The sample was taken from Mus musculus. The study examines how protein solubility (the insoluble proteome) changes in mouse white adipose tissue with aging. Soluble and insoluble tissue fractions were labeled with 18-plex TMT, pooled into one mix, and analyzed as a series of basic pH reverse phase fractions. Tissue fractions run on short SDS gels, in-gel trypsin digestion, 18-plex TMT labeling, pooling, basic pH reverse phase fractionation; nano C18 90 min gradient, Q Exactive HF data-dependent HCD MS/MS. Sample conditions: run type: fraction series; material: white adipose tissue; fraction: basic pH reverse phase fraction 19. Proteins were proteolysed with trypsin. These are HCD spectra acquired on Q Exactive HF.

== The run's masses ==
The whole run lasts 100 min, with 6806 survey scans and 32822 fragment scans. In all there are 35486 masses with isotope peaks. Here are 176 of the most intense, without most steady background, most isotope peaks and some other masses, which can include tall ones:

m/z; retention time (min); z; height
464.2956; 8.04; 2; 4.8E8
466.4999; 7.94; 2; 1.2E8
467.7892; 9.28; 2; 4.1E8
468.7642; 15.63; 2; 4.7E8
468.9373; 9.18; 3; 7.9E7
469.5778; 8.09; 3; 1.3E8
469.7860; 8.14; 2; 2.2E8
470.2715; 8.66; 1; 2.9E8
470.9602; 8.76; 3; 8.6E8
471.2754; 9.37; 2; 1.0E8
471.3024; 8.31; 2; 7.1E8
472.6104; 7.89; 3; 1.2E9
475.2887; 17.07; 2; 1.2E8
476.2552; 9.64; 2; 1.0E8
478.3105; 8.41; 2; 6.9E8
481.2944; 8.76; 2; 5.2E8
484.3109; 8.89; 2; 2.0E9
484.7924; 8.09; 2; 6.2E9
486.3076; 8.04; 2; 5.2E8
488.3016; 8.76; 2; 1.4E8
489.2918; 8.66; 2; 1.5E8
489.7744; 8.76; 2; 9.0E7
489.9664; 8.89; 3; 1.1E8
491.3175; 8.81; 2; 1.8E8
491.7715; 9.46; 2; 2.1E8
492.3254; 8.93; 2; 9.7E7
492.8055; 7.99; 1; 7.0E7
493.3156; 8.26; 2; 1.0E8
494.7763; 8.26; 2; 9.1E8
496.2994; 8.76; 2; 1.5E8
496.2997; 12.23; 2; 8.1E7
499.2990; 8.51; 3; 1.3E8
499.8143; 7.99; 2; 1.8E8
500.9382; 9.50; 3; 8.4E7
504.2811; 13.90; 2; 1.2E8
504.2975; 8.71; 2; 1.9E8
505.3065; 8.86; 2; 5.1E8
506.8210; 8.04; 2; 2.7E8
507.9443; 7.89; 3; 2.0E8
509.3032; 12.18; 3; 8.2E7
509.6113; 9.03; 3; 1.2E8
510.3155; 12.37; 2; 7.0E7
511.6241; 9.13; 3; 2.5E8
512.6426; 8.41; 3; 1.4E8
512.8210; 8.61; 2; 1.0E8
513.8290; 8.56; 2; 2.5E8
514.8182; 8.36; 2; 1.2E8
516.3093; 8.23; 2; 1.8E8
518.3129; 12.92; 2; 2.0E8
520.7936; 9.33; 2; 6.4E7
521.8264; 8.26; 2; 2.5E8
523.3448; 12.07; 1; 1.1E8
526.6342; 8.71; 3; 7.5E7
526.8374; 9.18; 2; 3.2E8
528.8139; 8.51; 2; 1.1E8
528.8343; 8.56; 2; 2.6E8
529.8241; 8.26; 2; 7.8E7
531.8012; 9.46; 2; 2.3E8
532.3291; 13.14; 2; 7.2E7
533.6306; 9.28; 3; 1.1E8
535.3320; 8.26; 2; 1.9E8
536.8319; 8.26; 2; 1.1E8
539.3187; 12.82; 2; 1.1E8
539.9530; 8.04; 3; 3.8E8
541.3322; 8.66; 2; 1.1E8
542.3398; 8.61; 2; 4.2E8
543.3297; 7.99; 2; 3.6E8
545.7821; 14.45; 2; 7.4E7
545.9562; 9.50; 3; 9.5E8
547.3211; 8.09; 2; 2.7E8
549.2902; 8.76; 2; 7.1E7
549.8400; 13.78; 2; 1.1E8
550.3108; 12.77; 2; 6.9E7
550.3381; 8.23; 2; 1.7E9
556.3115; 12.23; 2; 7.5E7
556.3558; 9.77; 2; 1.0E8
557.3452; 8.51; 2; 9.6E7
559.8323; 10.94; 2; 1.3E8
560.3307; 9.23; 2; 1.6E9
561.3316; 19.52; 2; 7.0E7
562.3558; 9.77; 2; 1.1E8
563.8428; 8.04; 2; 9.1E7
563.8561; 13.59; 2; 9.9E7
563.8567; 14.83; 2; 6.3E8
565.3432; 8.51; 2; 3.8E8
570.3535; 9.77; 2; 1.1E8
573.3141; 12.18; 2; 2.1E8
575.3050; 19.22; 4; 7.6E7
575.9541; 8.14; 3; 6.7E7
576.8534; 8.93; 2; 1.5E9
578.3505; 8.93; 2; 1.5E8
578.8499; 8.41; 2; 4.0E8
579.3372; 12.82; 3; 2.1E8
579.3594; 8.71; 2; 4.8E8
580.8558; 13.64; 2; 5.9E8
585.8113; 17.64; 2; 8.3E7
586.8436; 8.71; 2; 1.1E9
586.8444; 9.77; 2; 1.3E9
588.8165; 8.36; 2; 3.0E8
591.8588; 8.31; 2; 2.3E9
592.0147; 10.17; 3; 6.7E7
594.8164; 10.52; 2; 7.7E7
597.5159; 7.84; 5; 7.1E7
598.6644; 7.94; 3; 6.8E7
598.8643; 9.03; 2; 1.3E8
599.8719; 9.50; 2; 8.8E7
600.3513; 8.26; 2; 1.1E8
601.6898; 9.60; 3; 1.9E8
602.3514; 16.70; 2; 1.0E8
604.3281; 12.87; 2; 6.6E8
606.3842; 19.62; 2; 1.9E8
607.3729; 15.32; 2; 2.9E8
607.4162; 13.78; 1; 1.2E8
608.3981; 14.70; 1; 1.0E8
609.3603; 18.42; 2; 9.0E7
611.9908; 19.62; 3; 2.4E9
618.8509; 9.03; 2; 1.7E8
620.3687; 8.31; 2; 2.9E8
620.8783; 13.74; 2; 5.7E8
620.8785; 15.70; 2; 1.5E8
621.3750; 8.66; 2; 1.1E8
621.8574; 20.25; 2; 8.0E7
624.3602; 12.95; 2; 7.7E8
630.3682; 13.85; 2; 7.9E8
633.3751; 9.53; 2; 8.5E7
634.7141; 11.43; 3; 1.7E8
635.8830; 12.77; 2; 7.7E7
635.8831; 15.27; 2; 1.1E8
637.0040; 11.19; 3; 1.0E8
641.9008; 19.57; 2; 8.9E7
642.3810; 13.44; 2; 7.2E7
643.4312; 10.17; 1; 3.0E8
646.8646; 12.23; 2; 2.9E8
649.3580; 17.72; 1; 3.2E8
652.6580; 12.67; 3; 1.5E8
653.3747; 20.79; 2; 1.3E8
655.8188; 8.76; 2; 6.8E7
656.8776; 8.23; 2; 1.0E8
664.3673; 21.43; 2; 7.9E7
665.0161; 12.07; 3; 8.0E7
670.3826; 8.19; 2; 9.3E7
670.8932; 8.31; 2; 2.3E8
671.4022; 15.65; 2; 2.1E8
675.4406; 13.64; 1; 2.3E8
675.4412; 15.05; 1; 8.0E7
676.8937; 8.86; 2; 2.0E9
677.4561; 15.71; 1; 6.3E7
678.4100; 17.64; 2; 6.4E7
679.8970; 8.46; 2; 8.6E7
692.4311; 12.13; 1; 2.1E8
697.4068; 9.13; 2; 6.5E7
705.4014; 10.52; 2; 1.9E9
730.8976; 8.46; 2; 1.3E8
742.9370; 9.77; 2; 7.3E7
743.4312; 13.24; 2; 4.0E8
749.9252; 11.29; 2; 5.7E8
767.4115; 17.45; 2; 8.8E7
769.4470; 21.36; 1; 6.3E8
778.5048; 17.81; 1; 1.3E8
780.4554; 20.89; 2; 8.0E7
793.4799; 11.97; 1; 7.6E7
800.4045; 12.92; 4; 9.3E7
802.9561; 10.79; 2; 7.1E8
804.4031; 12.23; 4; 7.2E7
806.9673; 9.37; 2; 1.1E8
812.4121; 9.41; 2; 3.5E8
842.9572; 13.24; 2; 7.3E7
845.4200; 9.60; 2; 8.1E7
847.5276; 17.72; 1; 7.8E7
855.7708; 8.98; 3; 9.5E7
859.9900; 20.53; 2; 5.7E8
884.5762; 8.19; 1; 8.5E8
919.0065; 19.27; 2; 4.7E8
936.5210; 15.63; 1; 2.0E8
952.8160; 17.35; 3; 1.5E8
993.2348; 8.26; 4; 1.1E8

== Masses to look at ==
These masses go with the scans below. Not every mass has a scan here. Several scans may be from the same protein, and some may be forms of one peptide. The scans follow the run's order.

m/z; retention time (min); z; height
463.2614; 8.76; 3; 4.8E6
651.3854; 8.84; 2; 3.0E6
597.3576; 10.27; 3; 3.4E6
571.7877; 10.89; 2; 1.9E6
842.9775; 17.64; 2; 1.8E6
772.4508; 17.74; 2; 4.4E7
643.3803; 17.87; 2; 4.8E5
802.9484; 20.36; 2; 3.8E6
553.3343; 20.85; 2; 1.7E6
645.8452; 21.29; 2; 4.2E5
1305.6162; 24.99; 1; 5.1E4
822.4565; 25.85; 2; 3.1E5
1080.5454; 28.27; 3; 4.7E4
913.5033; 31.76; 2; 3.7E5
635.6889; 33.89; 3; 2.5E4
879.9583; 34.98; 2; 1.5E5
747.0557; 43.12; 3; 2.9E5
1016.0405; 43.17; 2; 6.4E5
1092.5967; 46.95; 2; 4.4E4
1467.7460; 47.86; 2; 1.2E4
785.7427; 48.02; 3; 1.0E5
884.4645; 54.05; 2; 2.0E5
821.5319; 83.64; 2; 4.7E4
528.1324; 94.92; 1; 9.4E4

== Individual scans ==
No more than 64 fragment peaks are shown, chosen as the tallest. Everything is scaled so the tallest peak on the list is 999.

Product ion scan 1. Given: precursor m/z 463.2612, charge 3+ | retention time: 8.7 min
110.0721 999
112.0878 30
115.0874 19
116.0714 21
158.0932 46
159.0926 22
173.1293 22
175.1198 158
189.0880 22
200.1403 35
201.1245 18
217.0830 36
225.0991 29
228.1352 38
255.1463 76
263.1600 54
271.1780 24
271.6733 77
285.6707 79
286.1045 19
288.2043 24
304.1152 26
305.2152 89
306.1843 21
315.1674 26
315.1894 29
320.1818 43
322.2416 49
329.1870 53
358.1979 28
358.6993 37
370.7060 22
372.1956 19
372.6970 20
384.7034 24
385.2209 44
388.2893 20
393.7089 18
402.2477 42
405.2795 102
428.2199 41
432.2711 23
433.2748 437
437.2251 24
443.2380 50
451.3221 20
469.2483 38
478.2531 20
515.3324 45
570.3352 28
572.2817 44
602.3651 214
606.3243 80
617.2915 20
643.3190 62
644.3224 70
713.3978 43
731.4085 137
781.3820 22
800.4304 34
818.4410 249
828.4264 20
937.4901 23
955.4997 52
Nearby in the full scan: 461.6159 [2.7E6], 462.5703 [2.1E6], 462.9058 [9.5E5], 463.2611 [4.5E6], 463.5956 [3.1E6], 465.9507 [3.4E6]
Suggested sequence: [+304.2071]-QHSESLNIR, probability 0.99
Protein: Intercellular adhesion molecule 2 (Icam2, P35330)
What each peak is:
* 110.0721 = imm H
* 112.0878 = imm R-NH3
* 158.0932 = y1-NH3
* 173.1293 = internal-SL-CO
* 175.1198 = y1
* 189.0880 = internal-SE-CO
* 200.1403 = internal-LN-CO
* 201.1245 = internal-SL
* 217.0830 = internal-SE
* 225.0991 = internal-HS
* 228.1352 = internal-LN
* 271.1780 = y2-NH3
* 285.6707 = b2++
* 286.1045 = internal-SES-H2O
* 288.2043 = y2
* 304.1152 = internal-SES
* 305.2152 = tag ion
* 315.1674 = internal-SLN
* 320.1818 = b3-H2O++
* 329.1870 = b3++
* 384.7034 = b4-H2O++
* 385.2209 = y3-NH3
* 393.7089 = b4++
* 402.2477 = y3
* 405.2795 = a1
* 428.2199 = b5-H2O++
* 433.2748 = b1
* 437.2251 = b5++
* 469.2483 = y8-H2O++
* 478.2531 = y8++
* 515.3324 = y4
* 570.3352 = b2
* 602.3651 = y5
* 713.3978 = y6-H2O
* 731.4085 = y6
* 800.4304 = y7-H2O
* 818.4410 = y7
* 937.4901 = y8-H2O
* 955.4997 = y8

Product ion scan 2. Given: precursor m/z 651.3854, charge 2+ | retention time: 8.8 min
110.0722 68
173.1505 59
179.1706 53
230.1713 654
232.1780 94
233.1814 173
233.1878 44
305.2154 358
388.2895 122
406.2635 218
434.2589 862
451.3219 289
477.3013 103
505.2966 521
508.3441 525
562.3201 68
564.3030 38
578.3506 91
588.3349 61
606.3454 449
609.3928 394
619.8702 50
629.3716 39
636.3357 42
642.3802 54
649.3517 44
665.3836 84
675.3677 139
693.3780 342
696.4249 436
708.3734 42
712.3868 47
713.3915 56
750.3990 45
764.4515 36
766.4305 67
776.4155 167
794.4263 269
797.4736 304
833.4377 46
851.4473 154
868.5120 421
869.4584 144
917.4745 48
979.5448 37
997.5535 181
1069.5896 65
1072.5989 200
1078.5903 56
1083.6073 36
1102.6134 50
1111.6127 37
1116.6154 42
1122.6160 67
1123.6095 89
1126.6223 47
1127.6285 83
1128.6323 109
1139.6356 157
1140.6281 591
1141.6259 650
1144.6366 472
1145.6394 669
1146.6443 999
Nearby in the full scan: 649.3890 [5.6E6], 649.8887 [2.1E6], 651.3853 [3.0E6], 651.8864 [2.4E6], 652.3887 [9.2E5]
Suggested sequence: [+304.2071]-EATSTGK[+304.2071], probability 0.99
Protein: PAT complex subunit CCDC47 (Ccdc47, Q9D024)
What each peak is:
* 305.2154 = tag ion
* 406.2635 = a1
* 434.2589 = b1
* 451.3219 = y1
* 477.3013 = a2
* 505.2966 = b2
* 508.3441 = y2
* 578.3506 = a3
* 588.3349 = b3-H2O
* 606.3454 = b3
* 609.3928 = y3
* 642.3802 = p-H2O++
* 665.3836 = a4
* 675.3677 = b4-H2O
* 693.3780 = b4
* 696.4249 = y4
* 766.4305 = a5
* 776.4155 = b5-H2O
* 794.4263 = b5
* 797.4736 = y5
* 833.4377 = b6-H2O
* 851.4473 = b6
* 868.5120 = y6

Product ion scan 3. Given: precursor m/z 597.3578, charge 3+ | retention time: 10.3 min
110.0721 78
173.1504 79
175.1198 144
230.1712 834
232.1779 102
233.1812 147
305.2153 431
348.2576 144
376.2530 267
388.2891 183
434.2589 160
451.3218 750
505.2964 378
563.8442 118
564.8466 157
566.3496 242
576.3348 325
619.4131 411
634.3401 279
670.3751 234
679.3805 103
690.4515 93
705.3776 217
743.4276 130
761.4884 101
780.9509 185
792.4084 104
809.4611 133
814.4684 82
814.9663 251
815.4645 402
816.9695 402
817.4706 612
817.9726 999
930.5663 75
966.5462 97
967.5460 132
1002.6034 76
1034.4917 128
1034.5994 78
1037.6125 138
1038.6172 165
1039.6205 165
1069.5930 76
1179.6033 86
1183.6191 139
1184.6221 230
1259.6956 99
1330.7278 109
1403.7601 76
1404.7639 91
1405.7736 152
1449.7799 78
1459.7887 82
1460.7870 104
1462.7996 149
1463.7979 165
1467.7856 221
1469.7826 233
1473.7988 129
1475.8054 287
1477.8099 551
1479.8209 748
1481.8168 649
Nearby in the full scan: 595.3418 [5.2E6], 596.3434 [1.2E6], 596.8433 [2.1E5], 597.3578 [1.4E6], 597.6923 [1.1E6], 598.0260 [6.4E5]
Suggested sequence: [+304.2071]-AEEASK[+304.2071]DK[+304.2071], probability 0.99
Protein: A-kinase anchor protein 12 (Akap12, Q9WTQ5)
What each peak is:
* 305.2153 = tag ion
* 348.2576 = a1
* 376.2530 = b1
* 451.3218 = y1
* 505.2964 = b2
* 566.3496 = y2
* 634.3401 = b3
* 670.3751 = b7++
* 705.3776 = b4
* 792.4084 = b5

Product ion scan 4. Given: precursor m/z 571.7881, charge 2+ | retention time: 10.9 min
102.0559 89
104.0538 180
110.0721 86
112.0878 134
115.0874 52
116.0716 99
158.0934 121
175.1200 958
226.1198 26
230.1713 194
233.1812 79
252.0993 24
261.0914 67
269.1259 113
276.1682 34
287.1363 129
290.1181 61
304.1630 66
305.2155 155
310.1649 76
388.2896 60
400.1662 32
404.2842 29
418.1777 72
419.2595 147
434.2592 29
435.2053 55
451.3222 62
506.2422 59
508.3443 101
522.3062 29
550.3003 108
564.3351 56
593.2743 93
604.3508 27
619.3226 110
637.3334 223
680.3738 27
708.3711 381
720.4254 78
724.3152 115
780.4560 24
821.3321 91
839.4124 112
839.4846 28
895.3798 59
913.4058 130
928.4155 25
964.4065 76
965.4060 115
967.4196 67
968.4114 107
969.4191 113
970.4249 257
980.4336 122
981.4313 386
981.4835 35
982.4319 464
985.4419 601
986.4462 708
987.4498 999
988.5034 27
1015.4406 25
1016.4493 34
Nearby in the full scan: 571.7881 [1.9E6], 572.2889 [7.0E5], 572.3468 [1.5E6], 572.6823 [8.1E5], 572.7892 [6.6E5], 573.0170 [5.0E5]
Suggested sequence: [+304.2071]-NMSAMER, probability 0.99
Protein: Actin-related protein 2/3 complex subunit 1A (Arpc1a, Q9R0Q6)
What each peak is:
* 102.0559 = imm E
* 104.0538 = imm M
* 112.0878 = imm R-NH3
* 158.0934 = y1-NH3
* 175.1200 = y1
* 287.1363 = y2-NH3
* 290.1181 = internal-MSA
* 304.1630 = y2
* 305.2155 = tag ion
* 418.1777 = y3-NH3
* 419.2595 = b1
* 435.2053 = y3
* 506.2422 = y4
* 522.3062 = a2
* 550.3003 = b2
* 593.2743 = y5
* 619.3226 = b3-H2O
* 637.3334 = b3
* 680.3738 = a4
* 708.3711 = b4
* 724.3152 = y6
* 839.4124 = b5

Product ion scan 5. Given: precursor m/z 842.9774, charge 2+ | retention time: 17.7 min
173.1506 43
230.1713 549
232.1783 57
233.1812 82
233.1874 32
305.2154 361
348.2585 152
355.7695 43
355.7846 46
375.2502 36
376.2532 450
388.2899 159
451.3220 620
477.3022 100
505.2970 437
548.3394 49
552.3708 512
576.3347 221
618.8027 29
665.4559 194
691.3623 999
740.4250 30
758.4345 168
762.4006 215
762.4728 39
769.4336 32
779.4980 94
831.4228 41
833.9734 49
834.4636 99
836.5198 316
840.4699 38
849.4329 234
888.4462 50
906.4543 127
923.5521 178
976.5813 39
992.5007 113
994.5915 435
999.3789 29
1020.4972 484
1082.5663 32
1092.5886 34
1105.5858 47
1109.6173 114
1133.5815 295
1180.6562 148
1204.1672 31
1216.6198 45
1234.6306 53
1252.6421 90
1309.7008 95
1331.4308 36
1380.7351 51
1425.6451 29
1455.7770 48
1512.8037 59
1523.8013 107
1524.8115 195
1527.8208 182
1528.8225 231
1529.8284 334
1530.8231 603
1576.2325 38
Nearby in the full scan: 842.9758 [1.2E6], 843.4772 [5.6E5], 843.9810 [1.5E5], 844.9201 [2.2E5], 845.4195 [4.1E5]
Suggested sequence: [+304.2071]-AEADASGNLTK[+304.2071], probability 0.99
Protein: A-kinase anchor protein 12 (Akap12, Q9WTQ5)
What each peak is:
* 305.2154 = tag ion
* 348.2585 = a1
* 376.2532 = b1
* 451.3220 = y1
* 477.3022 = a2
* 505.2970 = b2
* 548.3394 = a3
* 552.3708 = y2
* 576.3347 = b3
* 665.4559 = y3
* 691.3623 = b4
* 762.4006 = b5
* 762.4728 = y4-NH3
* 779.4980 = y4
* 831.4228 = b6-H2O
* 833.9734 = p-H2O++
* 834.4636 = p-NH3++
* 836.5198 = y5
* 849.4329 = b6
* 888.4462 = b7-H2O
* 906.4543 = b7
* 923.5521 = y6
* 976.5813 = y7-H2O
* 992.5007 = a8
* 994.5915 = y7
* 1020.4972 = b8
* 1092.5886 = y8-NH3
* 1105.5858 = a9
* 1109.6173 = y8
* 1133.5815 = b9
* 1180.6562 = y9
* 1216.6198 = b10-H2O
* 1234.6306 = b10
* 1309.7008 = y10

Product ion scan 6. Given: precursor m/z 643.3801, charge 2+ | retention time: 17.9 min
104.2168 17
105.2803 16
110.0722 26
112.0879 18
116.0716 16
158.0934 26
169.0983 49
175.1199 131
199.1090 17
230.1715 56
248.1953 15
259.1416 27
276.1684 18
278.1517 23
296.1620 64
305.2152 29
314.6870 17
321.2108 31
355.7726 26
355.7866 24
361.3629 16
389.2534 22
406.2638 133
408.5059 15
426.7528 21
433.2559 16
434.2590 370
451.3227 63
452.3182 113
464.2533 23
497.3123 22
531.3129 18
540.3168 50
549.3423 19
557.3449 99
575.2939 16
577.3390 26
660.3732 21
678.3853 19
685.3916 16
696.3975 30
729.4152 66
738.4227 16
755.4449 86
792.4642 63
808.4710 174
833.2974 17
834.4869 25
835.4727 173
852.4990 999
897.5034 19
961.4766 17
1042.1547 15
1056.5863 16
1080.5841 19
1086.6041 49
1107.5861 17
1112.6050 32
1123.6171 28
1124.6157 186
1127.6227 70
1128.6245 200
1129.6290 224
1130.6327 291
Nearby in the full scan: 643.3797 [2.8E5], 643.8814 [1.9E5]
Suggested sequence: [+304.2071]-EPPTPALTR, probability 0.99
Protein: mRNA (2'-O-methyladenosine-N(6)-)-methyltransferase (Pcif1, P59114)
What each peak is:
* 112.0879 = imm R-NH3
* 158.0934 = y1-NH3
* 169.0983 = internal-PA
* 175.1199 = y1
* 199.1090 = internal-PT
* 259.1416 = y2-NH3
* 276.1684 = y2
* 278.1517 = internal-PPT-H2O
* 296.1620 = internal-PPT
* 305.2152 = tag ion
* 389.2534 = y3
* 406.2638 = a1
* 426.7528 = y8++
* 434.2590 = b1
* 464.2533 = internal-PPTPA
* 531.3129 = b2
* 540.3168 = y5-NH3
* 557.3449 = y5
* 577.3390 = internal-PPTPAL
* 729.4152 = b4
* 738.4227 = y7-NH3
* 755.4449 = y7
* 834.4869 = y8-H2O
* 835.4727 = y8-NH3
* 852.4990 = y8
* 897.5034 = b6

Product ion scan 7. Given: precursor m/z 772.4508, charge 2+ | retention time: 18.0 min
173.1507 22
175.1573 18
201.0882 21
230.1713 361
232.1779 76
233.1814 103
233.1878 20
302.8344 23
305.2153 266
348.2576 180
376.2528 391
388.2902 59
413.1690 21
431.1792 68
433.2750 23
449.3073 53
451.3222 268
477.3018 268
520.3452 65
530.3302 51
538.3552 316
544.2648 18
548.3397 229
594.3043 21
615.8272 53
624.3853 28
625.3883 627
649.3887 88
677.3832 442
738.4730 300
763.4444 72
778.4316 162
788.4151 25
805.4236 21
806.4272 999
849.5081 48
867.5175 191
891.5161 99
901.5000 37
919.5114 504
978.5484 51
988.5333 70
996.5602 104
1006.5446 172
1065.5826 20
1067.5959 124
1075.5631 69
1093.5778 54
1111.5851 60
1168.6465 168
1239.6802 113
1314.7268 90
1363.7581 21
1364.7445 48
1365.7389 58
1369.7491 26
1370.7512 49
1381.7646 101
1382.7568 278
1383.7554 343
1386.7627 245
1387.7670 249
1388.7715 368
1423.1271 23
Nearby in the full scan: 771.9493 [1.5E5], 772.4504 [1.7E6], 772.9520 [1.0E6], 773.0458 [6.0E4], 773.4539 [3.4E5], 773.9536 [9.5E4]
Suggested sequence: [+304.2071]-ATAEEISSK[+304.2071], probability 0.99
Protein: 2,4-dienoyl-CoA reductase [(3E)-enoyl-CoA-producing], mitochondrial (Decr1, Q9CQ62)
What each peak is:
* 201.0882 = internal-AE
* 305.2153 = tag ion
* 348.2576 = a1
* 376.2528 = b1
* 431.1792 = internal-TAEE
* 449.3073 = a2
* 451.3222 = y1
* 477.3018 = b2
* 520.3452 = a3
* 530.3302 = b3-H2O
* 538.3552 = y2
* 548.3397 = b3
* 625.3883 = y3
* 649.3887 = a4
* 677.3832 = b4
* 738.4730 = y4
* 763.4444 = p-H2O++
* 778.4316 = a5
* 788.4151 = b5-H2O
* 806.4272 = b5
* 849.5081 = y5-H2O
* 867.5175 = y5
* 891.5161 = a6
* 901.5000 = b6-H2O
* 919.5114 = b6
* 978.5484 = y6-H2O
* 988.5333 = b7-H2O
* 996.5602 = y6
* 1006.5446 = b7
* 1065.5826 = a8
* 1067.5959 = y7
* 1075.5631 = b8-H2O
* 1093.5778 = b8
* 1168.6465 = y8

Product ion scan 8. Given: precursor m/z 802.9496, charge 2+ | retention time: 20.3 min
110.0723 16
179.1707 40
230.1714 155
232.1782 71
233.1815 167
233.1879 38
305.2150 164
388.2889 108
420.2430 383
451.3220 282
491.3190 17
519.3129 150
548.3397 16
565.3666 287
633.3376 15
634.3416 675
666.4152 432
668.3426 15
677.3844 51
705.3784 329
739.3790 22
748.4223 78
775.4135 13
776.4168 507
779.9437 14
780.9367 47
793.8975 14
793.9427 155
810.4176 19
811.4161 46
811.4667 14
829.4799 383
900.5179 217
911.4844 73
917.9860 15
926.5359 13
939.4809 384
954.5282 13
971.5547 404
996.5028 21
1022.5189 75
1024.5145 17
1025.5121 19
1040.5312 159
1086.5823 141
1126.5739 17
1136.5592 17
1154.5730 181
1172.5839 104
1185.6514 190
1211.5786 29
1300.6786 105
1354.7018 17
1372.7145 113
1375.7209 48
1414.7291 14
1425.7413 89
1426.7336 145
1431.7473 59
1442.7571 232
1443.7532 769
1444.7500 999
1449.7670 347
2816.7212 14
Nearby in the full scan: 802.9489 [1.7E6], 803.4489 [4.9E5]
Suggested sequence: [+304.2071]-DVDAAYTNK[+304.2071], probability 0.99
Protein: Keratin, type II cytoskeletal 7 (Krt7, Q9DCV7) (or a close relative)
What each peak is:
* 305.2150 = tag ion
* 420.2430 = b1
* 451.3220 = y1
* 491.3190 = a2
* 519.3129 = b2
* 548.3397 = y2-NH3
* 565.3666 = y2
* 634.3416 = b3
* 666.4152 = y3
* 677.3844 = a4
* 705.3784 = b4
* 748.4223 = a5
* 776.4168 = b5
* 793.9427 = p-H2O++
* 811.4667 = y4-H2O
* 829.4799 = y4
* 900.5179 = y5
* 911.4844 = a6
* 939.4809 = b6
* 954.5282 = y6-NH3
* 971.5547 = y6
* 1022.5189 = b7-H2O
* 1040.5312 = b7
* 1086.5823 = y7
* 1126.5739 = a8
* 1136.5592 = b8-H2O
* 1154.5730 = b8
* 1185.6514 = y8

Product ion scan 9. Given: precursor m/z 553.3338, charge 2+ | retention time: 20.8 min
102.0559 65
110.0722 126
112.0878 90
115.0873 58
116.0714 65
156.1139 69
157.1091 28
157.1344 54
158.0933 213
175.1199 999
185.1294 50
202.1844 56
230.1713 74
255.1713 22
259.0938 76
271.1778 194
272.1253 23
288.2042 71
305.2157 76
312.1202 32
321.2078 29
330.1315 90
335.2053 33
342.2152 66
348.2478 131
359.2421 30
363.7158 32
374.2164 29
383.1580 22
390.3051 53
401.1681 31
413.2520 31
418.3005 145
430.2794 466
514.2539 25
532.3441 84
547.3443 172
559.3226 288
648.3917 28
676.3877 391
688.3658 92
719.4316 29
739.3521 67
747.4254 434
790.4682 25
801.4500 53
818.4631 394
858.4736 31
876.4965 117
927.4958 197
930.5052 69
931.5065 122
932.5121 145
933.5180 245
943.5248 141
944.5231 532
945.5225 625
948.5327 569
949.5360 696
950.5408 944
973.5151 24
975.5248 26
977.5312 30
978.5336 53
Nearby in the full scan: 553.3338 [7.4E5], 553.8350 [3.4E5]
Suggested sequence: [+304.2071]-LEEAALR, probability 0.99
Protein: PAT complex subunit CCDC47 (Ccdc47, Q9D024)
What each peak is:
* 102.0559 = imm E
* 112.0878 = imm R-NH3
* 157.1091 = y1-H2O
* 158.0933 = y1-NH3
* 175.1199 = y1
* 271.1778 = y2-NH3
* 272.1253 = internal-EAA
* 288.2042 = y2
* 305.2157 = tag ion
* 312.1202 = internal-EEA-H2O
* 330.1315 = internal-EEA
* 342.2152 = y3-NH3
* 359.2421 = y3
* 390.3051 = a1
* 401.1681 = internal-EEAA
* 413.2520 = y4-NH3
* 418.3005 = b1
* 430.2794 = y4
* 547.3443 = b2
* 559.3226 = y5
* 648.3917 = a3
* 676.3877 = b3
* 688.3658 = y6
* 719.4316 = a4
* 747.4254 = b4
* 790.4682 = a5
* 818.4631 = b5

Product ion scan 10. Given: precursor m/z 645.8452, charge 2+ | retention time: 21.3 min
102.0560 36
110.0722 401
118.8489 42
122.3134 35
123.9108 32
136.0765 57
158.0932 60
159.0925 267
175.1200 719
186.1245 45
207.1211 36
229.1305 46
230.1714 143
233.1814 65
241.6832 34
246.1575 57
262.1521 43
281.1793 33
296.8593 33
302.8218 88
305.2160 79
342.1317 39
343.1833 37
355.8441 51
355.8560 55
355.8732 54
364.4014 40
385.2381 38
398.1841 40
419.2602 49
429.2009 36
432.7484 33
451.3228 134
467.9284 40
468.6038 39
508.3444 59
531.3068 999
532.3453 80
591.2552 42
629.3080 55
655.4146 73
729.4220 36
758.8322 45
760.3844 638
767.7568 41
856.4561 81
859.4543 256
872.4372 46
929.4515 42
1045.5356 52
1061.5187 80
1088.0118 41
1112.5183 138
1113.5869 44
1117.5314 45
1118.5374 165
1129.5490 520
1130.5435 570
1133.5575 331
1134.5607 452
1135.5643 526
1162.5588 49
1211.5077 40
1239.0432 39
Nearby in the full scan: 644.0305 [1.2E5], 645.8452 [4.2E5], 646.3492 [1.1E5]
Suggested sequence: [+304.2071]-GGPEDVWAR, probability 0.99
Protein: Beta-1,3-galactosyltransferase 6 (B3galt6, Q91Z92)
What each peak is:
* 102.0560 = imm E
* 158.0932 = y1-NH3
* 159.0925 = imm W
* 175.1200 = y1
* 229.1305 = y2-NH3
* 246.1575 = y2
* 305.2160 = tag ion
* 342.1317 = internal-PED
* 419.2602 = b2
* 531.3068 = y4
* 629.3080 = y5-NH3
* 760.3844 = b5
* 859.4543 = b6
* 872.4372 = y7
* 929.4515 = y8
* 1045.5356 = b7

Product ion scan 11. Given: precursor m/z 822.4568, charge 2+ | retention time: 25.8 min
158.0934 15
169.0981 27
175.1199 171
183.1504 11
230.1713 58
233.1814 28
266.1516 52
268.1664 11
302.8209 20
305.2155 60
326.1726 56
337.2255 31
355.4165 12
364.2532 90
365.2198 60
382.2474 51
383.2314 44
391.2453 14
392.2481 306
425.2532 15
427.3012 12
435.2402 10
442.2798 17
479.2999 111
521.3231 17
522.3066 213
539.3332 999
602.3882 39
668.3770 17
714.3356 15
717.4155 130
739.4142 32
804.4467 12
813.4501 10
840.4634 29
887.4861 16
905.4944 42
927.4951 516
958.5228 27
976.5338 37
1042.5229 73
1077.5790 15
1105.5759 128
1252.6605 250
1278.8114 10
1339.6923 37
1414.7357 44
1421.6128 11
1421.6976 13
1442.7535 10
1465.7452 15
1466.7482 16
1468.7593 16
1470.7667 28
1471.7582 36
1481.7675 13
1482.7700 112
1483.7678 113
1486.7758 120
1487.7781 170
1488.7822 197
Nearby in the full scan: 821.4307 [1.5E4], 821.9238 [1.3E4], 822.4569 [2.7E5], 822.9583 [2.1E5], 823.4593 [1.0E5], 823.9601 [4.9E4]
Suggested sequence: [+304.2071]-SPLDSTAEPPAVR, probability 0.99
Protein: SEC24 homolog C, COPII coat complex component (Sec24c, G3X972)
What each peak is:
* 158.0934 = y1-NH3
* 169.0981 = internal-PA
* 175.1199 = y1
* 266.1516 = internal-PPA
* 268.1664 = internal-PAV
* 305.2155 = tag ion
* 326.1726 = internal-PLD
* 364.2532 = a1
* 365.2198 = internal-PPAV
* 392.2481 = b1
* 425.2532 = y4-NH3
* 442.2798 = y4
* 522.3066 = y5-NH3
* 539.3332 = y5
* 602.3882 = b3
* 668.3770 = y6
* 717.4155 = b4
* 739.4142 = y7
* 804.4467 = b5
* 813.4501 = p-H2O++
* 840.4634 = y8
* 887.4861 = b6-H2O
* 905.4944 = b6
* 927.4951 = y9
* 958.5228 = b7-H2O
* 976.5338 = b7
* 1042.5229 = y10
* 1077.5790 = a8
* 1105.5759 = b8
* 1252.6605 = y12

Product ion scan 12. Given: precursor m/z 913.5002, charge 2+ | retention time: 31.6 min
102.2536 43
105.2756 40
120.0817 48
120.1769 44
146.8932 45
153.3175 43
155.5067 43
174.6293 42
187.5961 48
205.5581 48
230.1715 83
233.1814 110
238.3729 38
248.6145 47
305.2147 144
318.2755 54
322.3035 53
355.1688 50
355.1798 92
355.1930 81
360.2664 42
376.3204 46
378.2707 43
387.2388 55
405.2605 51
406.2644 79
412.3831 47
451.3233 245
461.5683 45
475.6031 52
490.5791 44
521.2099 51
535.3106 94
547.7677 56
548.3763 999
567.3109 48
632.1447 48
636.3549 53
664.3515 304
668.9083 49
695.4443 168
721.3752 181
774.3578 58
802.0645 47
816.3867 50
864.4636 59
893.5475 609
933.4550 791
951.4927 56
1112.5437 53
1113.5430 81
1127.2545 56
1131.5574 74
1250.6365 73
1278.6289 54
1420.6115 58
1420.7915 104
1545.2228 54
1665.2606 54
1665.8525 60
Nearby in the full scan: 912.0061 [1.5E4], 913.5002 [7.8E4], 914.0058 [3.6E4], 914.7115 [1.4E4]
Suggested sequence: [+304.2071]-TEEGPDPTFPK[+304.2071], probability 0.99
Protein: Collagen, type VI, alpha 2 (Col6a2, D3Z7D5)
What each peak is:
* 120.0817 = imm F
* 305.2147 = tag ion
* 378.2707 = a1
* 406.2644 = b1
* 451.3233 = y1
* 535.3106 = b2
* 548.3763 = y2
* 636.3549 = a3
* 664.3515 = b3
* 695.4443 = y3
* 721.3752 = b4
* 893.5475 = y5
* 933.4550 = b6
* 1113.5430 = b8-H2O
* 1131.5574 = b8
* 1250.6365 = a9
* 1278.6289 = b9

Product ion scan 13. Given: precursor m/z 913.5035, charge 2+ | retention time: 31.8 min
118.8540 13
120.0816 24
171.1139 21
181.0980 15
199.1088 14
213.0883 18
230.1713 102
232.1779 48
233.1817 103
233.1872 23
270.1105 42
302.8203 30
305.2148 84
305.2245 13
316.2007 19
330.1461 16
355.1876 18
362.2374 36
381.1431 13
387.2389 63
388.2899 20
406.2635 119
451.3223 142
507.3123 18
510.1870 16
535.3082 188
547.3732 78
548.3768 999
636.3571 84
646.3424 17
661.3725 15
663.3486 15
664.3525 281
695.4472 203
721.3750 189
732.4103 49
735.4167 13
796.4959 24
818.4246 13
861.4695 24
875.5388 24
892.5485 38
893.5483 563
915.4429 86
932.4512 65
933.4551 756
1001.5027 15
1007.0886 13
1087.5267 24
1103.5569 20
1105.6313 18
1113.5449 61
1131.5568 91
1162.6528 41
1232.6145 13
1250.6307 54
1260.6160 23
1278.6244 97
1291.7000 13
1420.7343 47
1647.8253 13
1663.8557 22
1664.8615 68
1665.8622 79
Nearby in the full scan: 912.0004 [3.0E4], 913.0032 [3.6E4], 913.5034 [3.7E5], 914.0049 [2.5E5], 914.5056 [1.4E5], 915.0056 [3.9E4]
Same precursor as scan 12 and at about the same time. The peaks in common include that scan's b4, b6, b8, b9, y1, y2, y3 and y5.
Suggested sequence: [+304.2071]-TEEGPDPTFPK[+304.2071], probability 0.99
Protein: Collagen, type VI, alpha 2 (Col6a2, D3Z7D5)
What each peak is:
* 120.0816 = imm F
* 171.1139 = internal-PT-CO
* 181.0980 = internal-PT-H2O
* 199.1088 = internal-PT
* 213.0883 = internal-PD
* 270.1105 = internal-GPD
* 305.2148 = tag ion
* 406.2635 = b1
* 451.3223 = y1
* 507.3123 = a2
* 535.3082 = b2
* 548.3768 = y2
* 636.3571 = a3
* 664.3525 = b3
* 695.4472 = y3
* 721.3750 = b4
* 796.4959 = y4
* 818.4246 = b5
* 875.5388 = y5-H2O
* 893.5483 = y5
* 915.4429 = b6-H2O
* 933.4551 = b6
* 1103.5569 = a8
* 1105.6313 = y7
* 1113.5449 = b8-H2O
* 1131.5568 = b8
* 1162.6528 = y8
* 1250.6307 = a9
* 1260.6160 = b9-H2O
* 1278.6244 = b9
* 1291.7000 = y9
* 1420.7343 = y10

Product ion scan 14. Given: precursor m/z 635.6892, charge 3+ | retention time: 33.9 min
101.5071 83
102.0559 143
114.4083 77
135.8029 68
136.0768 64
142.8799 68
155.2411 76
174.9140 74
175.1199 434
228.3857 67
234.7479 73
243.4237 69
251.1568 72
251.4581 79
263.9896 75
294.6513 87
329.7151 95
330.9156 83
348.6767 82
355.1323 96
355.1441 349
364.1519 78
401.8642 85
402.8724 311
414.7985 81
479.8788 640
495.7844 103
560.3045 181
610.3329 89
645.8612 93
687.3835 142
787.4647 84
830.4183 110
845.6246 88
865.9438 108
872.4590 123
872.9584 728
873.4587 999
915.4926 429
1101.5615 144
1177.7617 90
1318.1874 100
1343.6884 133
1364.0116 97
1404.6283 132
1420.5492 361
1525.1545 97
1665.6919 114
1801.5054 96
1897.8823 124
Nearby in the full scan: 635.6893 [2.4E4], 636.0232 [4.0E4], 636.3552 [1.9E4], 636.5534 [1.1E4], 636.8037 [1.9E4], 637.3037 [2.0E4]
Suggested sequence: [+304.2071]-TRLEADEVAAQLER, probability 0.90
Protein: Outer dense fiber protein 2 (Odf2, A3KGV1)
What each peak is:
* 102.0559 = imm E
* 175.1199 = y1
* 329.7151 = b3-NH3++
* 495.7844 = b6++
* 560.3045 = b7++
* 687.3835 = y6
* 787.4647 = b4-NH3
* 915.4926 = y8
* 1101.5615 = y10
* 1343.6884 = y12

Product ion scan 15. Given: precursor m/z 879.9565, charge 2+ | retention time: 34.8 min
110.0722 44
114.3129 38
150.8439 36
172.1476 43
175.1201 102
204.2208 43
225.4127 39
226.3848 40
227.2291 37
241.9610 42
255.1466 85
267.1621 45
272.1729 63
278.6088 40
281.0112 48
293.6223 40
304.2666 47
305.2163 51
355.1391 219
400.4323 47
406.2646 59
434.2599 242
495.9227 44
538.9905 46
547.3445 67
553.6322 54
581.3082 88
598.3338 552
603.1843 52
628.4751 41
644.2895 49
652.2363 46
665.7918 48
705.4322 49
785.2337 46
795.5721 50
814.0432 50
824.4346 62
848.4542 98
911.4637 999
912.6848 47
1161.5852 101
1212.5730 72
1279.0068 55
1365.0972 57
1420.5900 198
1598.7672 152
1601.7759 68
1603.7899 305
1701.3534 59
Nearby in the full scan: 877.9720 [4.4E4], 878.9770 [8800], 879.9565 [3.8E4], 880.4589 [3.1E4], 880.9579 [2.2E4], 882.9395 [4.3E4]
Suggested sequence: [+304.2071]-ELWDSPEPASAPR, probability 0.99
Protein: FH1/FH2 domain-containing protein 1 (Fhod1, Q6P9Q4)
What each peak is:
* 175.1201 = y1
* 255.1466 = y2-NH3
* 272.1729 = y2
* 305.2163 = tag ion
* 406.2646 = a1
* 434.2599 = b1
* 547.3445 = b2
* 581.3082 = y6-NH3
* 598.3338 = y6
* 705.4322 = a3
* 824.4346 = y8
* 848.4542 = b4
* 911.4637 = y9
* 1161.5852 = b7
* 1212.5730 = y11

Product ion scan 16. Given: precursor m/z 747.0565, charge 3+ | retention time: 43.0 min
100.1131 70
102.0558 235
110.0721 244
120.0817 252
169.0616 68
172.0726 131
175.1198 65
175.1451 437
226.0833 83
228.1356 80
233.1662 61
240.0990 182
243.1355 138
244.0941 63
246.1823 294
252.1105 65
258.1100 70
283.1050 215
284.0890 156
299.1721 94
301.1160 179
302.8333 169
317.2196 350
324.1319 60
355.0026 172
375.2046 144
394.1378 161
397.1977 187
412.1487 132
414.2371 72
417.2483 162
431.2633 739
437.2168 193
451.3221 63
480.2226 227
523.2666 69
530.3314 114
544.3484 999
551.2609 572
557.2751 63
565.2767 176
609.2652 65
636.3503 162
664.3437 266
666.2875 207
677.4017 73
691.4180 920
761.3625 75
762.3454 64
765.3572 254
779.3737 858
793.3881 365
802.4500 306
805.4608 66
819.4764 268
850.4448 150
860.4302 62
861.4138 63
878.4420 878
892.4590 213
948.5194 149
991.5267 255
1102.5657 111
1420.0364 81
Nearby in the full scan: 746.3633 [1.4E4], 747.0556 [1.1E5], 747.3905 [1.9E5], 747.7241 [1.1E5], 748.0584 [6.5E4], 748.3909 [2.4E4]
Suggested sequence: [+304.2071]-IAMPGSEEQAAVSIGATM[+15.9949]R, probability 0.60
Protein: Putative Polycomb group protein ASXL3 (Asxl3, Q8C4A5), if the peptide is right
What each peak is:
* 102.0558 = imm E
* 175.1198 = y1
* 551.2609 = y5
* 664.3437 = y6
* 850.4448 = y8
* 1102.5657 = y11-H2O

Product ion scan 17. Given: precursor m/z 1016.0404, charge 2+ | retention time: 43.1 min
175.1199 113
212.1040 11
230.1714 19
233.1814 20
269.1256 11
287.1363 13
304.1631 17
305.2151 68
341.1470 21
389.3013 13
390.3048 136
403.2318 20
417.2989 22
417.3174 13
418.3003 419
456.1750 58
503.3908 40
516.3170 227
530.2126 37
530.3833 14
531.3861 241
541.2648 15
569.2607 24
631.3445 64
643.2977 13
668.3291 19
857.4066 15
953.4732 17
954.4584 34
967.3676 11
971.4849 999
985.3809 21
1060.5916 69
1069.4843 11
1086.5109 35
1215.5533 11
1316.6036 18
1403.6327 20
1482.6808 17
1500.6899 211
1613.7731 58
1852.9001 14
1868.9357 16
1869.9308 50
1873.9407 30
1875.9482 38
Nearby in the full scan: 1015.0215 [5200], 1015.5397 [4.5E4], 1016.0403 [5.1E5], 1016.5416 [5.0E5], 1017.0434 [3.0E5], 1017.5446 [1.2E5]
Suggested sequence: [+304.2071]-IIPSTEDPNEDIVER, probability 0.99
Protein: Immunoglobulin J chain (Jchain, P01592)
What each peak is:
* 175.1199 = y1
* 212.1040 = internal-PN
* 287.1363 = y2-NH3
* 304.1631 = y2
* 305.2151 = tag ion
* 341.1470 = internal-PNE
* 390.3048 = a1
* 403.2318 = y3
* 418.3003 = b1
* 456.1750 = internal-EDPN
* 503.3908 = a2
* 516.3170 = y4
* 530.2126 = internal-PSTED
* 531.3861 = b2
* 569.2607 = internal-PNEDI
* 631.3445 = y5
* 668.3291 = internal-PNEDIV
* 857.4066 = y7-NH3
* 953.4732 = y8-H2O
* 954.4584 = y8-NH3
* 971.4849 = y8
* 1060.5916 = b7
* 1069.4843 = y9-NH3
* 1086.5109 = y9
* 1215.5533 = y10
* 1316.6036 = y11
* 1403.6327 = y12
* 1482.6808 = y13-H2O
* 1500.6899 = y13
* 1613.7731 = y14

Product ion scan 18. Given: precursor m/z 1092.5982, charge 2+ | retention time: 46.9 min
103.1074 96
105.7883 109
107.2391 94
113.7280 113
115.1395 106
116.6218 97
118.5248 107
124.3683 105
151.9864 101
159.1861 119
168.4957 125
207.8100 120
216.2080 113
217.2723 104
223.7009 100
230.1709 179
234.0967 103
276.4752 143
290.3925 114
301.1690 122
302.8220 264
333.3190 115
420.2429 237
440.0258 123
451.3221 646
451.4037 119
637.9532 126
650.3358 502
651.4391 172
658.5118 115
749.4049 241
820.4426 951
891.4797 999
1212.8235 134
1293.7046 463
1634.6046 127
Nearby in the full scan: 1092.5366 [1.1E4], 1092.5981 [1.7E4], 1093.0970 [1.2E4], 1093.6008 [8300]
Suggested sequence: [+304.2071]-DTEVAAPWTEETVK[+304.2071], probability 0.99
Protein: Symplekin (Sympk, Q80X82)
What each peak is:
* 420.2429 = b1
* 451.3221 = y1
* 650.3358 = b3
* 651.4391 = y3
* 749.4049 = b4
* 820.4426 = b5
* 891.4797 = b6
* 1293.7046 = y8

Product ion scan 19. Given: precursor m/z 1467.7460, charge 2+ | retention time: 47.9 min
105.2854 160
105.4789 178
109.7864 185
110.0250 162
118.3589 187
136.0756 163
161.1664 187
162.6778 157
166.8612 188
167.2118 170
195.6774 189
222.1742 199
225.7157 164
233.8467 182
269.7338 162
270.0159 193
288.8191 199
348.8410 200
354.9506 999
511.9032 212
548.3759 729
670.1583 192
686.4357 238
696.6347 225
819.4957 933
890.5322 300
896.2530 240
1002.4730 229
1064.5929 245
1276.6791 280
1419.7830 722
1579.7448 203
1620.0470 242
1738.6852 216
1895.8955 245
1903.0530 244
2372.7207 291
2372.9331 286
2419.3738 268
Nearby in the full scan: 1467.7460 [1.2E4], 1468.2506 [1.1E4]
Suggested sequence: [+304.2071]-SASSYSDIEEIATPDSSAPSSPK[+304.2071], probability 0.90
Protein: Neuron navigator 1 (Nav1, Q8CH77)
What each peak is:
* 136.0756 = imm Y
* 548.3759 = y2
* 819.4957 = y5
* 890.5322 = y6
* 1002.4730 = b7
* 1064.5929 = y8
* 1276.6791 = y10

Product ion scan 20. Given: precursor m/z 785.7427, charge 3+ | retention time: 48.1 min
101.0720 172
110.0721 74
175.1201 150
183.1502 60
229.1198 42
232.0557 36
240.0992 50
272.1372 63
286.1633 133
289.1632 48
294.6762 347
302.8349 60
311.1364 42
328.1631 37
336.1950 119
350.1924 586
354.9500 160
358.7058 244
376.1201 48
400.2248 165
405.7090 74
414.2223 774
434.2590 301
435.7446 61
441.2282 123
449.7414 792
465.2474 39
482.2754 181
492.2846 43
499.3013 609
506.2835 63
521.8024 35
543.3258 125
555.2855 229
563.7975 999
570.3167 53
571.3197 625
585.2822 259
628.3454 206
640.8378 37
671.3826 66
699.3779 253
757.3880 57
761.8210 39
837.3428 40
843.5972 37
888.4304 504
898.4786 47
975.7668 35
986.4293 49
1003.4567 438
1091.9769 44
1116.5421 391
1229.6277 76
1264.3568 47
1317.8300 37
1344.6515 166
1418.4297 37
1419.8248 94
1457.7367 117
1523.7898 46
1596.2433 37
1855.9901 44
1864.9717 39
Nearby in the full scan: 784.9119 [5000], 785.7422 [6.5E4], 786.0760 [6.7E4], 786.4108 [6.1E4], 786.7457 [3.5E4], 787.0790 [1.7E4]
Suggested sequence: [+304.2071]-EHQQALDILDMEEPINR, probability 0.99
Protein: Cell division cycle protein 16 homolog (Cdc16, Q8R349)
What each peak is:
* 101.0720 = imm Q
* 110.0721 = imm H
* 175.1201 = y1
* 229.1198 = internal-LD
* 272.1372 = y2-NH3
* 286.1633 = b2++
* 289.1632 = y2
* 328.1631 = internal-QQA
* 350.1924 = b3++
* 376.1201 = internal-DME
* 405.7090 = b4-NH3++
* 414.2223 = b4++
* 434.2590 = b1
* 441.2282 = b5-NH3++
* 449.7414 = b5++
* 482.2754 = y4-NH3
* 499.3013 = y4
* 506.2835 = b6++
* 543.3258 = a2
* 555.2855 = b7-NH3++
* 563.7975 = b7++
* 571.3197 = b2
* 628.3454 = y5
* 671.3826 = a3
* 699.3779 = b3
* 757.3880 = y6
* 888.4304 = y7
* 898.4786 = b5
* 986.4293 = y8-NH3
* 1003.4567 = y8
* 1116.5421 = y9
* 1229.6277 = y10
* 1344.6515 = y11
* 1457.7367 = y12

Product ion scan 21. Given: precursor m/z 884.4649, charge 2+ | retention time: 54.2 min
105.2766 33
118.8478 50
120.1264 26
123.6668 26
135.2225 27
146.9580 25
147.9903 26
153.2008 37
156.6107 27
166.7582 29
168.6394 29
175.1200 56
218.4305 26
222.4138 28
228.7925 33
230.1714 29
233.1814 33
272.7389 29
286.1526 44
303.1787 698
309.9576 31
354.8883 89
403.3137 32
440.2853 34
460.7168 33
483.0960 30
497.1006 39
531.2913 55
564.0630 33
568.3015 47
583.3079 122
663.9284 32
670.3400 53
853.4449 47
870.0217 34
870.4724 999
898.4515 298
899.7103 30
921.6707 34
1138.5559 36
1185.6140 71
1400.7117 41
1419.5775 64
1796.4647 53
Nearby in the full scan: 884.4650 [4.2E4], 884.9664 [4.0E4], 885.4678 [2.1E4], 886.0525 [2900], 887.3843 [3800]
Suggested sequence: [+304.2071]-YDSLDPLELDQR, probability 0.99
Protein: RAC-beta serine/threonine-protein kinase (Akt2, Q60823)
What each peak is:
* 175.1200 = y1
* 286.1526 = y2-NH3
* 303.1787 = y2
* 440.2853 = a1
* 531.2913 = y4
* 568.3015 = internal-PLELD
* 583.3079 = b2
* 670.3400 = b3
* 853.4449 = y7-NH3
* 870.4724 = y7
* 898.4515 = b5
* 1185.6140 = y10

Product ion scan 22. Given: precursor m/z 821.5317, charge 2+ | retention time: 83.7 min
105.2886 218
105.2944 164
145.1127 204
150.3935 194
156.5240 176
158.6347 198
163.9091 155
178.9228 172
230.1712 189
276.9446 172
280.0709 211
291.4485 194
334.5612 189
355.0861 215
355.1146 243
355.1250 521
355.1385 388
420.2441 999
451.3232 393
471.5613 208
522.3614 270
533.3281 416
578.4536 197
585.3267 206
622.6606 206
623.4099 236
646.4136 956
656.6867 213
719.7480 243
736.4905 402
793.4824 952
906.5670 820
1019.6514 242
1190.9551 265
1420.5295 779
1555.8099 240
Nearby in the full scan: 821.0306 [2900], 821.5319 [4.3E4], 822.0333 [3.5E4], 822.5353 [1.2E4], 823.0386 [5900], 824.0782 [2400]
Suggested sequence: [+304.2071]-DLLFILTAK[+304.2071], probability 0.99
Protein: DNA damage-binding protein 1 (Ddb1, Q3U1J4)
What each peak is:
* 420.2441 = b1
* 451.3232 = y1
* 522.3614 = y2
* 533.3281 = b2
* 623.4099 = y3
* 646.4136 = b3
* 736.4905 = y4
* 793.4824 = b4
* 906.5670 = b5
* 1019.6514 = b6

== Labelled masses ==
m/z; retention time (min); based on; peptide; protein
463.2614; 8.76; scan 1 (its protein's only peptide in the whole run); [+304.2071]-QHSESLNIR; Icam2 (rests on one peptide)
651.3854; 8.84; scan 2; [+304.2071]-EATSTGK[+304.2071]; Ccdc47
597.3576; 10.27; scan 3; [+304.2071]-AEEASK[+304.2071]DK[+304.2071]; Akap12
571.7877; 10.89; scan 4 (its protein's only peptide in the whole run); [+304.2071]-NMSAMER; Arpc1a (rests on one peptide)
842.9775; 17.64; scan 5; [+304.2071]-AEADASGNLTK[+304.2071]; Akap12
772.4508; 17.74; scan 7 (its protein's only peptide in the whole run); [+304.2071]-ATAEEISSK[+304.2071]; Decr1 (rests on one peptide)
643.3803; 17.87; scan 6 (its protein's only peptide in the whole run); [+304.2071]-EPPTPALTR; Pcif1 (rests on one peptide)
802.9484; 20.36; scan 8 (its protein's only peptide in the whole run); [+304.2071]-DVDAAYTNK[+304.2071]; Krt7 (or a close relative) (rests on one peptide)
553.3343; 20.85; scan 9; [+304.2071]-LEEAALR; Ccdc47
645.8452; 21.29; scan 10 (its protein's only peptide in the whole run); [+304.2071]-GGPEDVWAR; B3galt6 (rests on one peptide)
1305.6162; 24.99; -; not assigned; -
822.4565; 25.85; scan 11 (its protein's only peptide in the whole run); [+304.2071]-SPLDSTAEPPAVR; Sec24c (rests on one peptide)
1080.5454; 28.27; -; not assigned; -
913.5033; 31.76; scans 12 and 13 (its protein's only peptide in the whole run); [+304.2071]-TEEGPDPTFPK[+304.2071]; Col6a2 (rests on one peptide)
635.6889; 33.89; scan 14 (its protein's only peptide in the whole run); [+304.2071]-TRLEADEVAAQLER; Odf2 (rests on one peptide)
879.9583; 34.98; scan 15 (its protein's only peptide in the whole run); [+304.2071]-ELWDSPEPASAPR; Fhod1 (rests on one peptide)
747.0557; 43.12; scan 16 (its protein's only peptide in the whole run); [+304.2071]-IAMPGSEEQAAVSIGATM[+15.9949]R (uncertain); Asxl3, if the peptide is right (rests on one peptide)
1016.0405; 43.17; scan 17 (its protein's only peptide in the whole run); [+304.2071]-IIPSTEDPNEDIVER; Jchain (rests on one peptide)
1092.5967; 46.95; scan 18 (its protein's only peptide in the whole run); [+304.2071]-DTEVAAPWTEETVK[+304.2071]; Sympk (rests on one peptide)
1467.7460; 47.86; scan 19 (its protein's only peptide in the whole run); [+304.2071]-SASSYSDIEEIATPDSSAPSSPK[+304.2071]; Nav1 (rests on one peptide)
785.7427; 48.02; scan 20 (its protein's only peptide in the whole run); [+304.2071]-EHQQALDILDMEEPINR; Cdc16 (rests on one peptide)
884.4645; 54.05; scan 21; [+304.2071]-YDSLDPLELDQR; Akt2
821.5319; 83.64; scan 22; [+304.2071]-DLLFILTAK[+304.2071]; Ddb1
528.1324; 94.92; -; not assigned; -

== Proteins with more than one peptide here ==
- Scans 2 and 9: 2 peptides of PAT complex subunit CCDC47 (Ccdc47, Q9D024). These scans cover residues 190-196 and 456-462 of its 483 residues.
- Scans 3 and 5: 2 peptides of A-kinase anchor protein 12 (Akap12, Q9WTQ5). These scans cover residues 700-707 and 1633-1643 of its 1684 residues.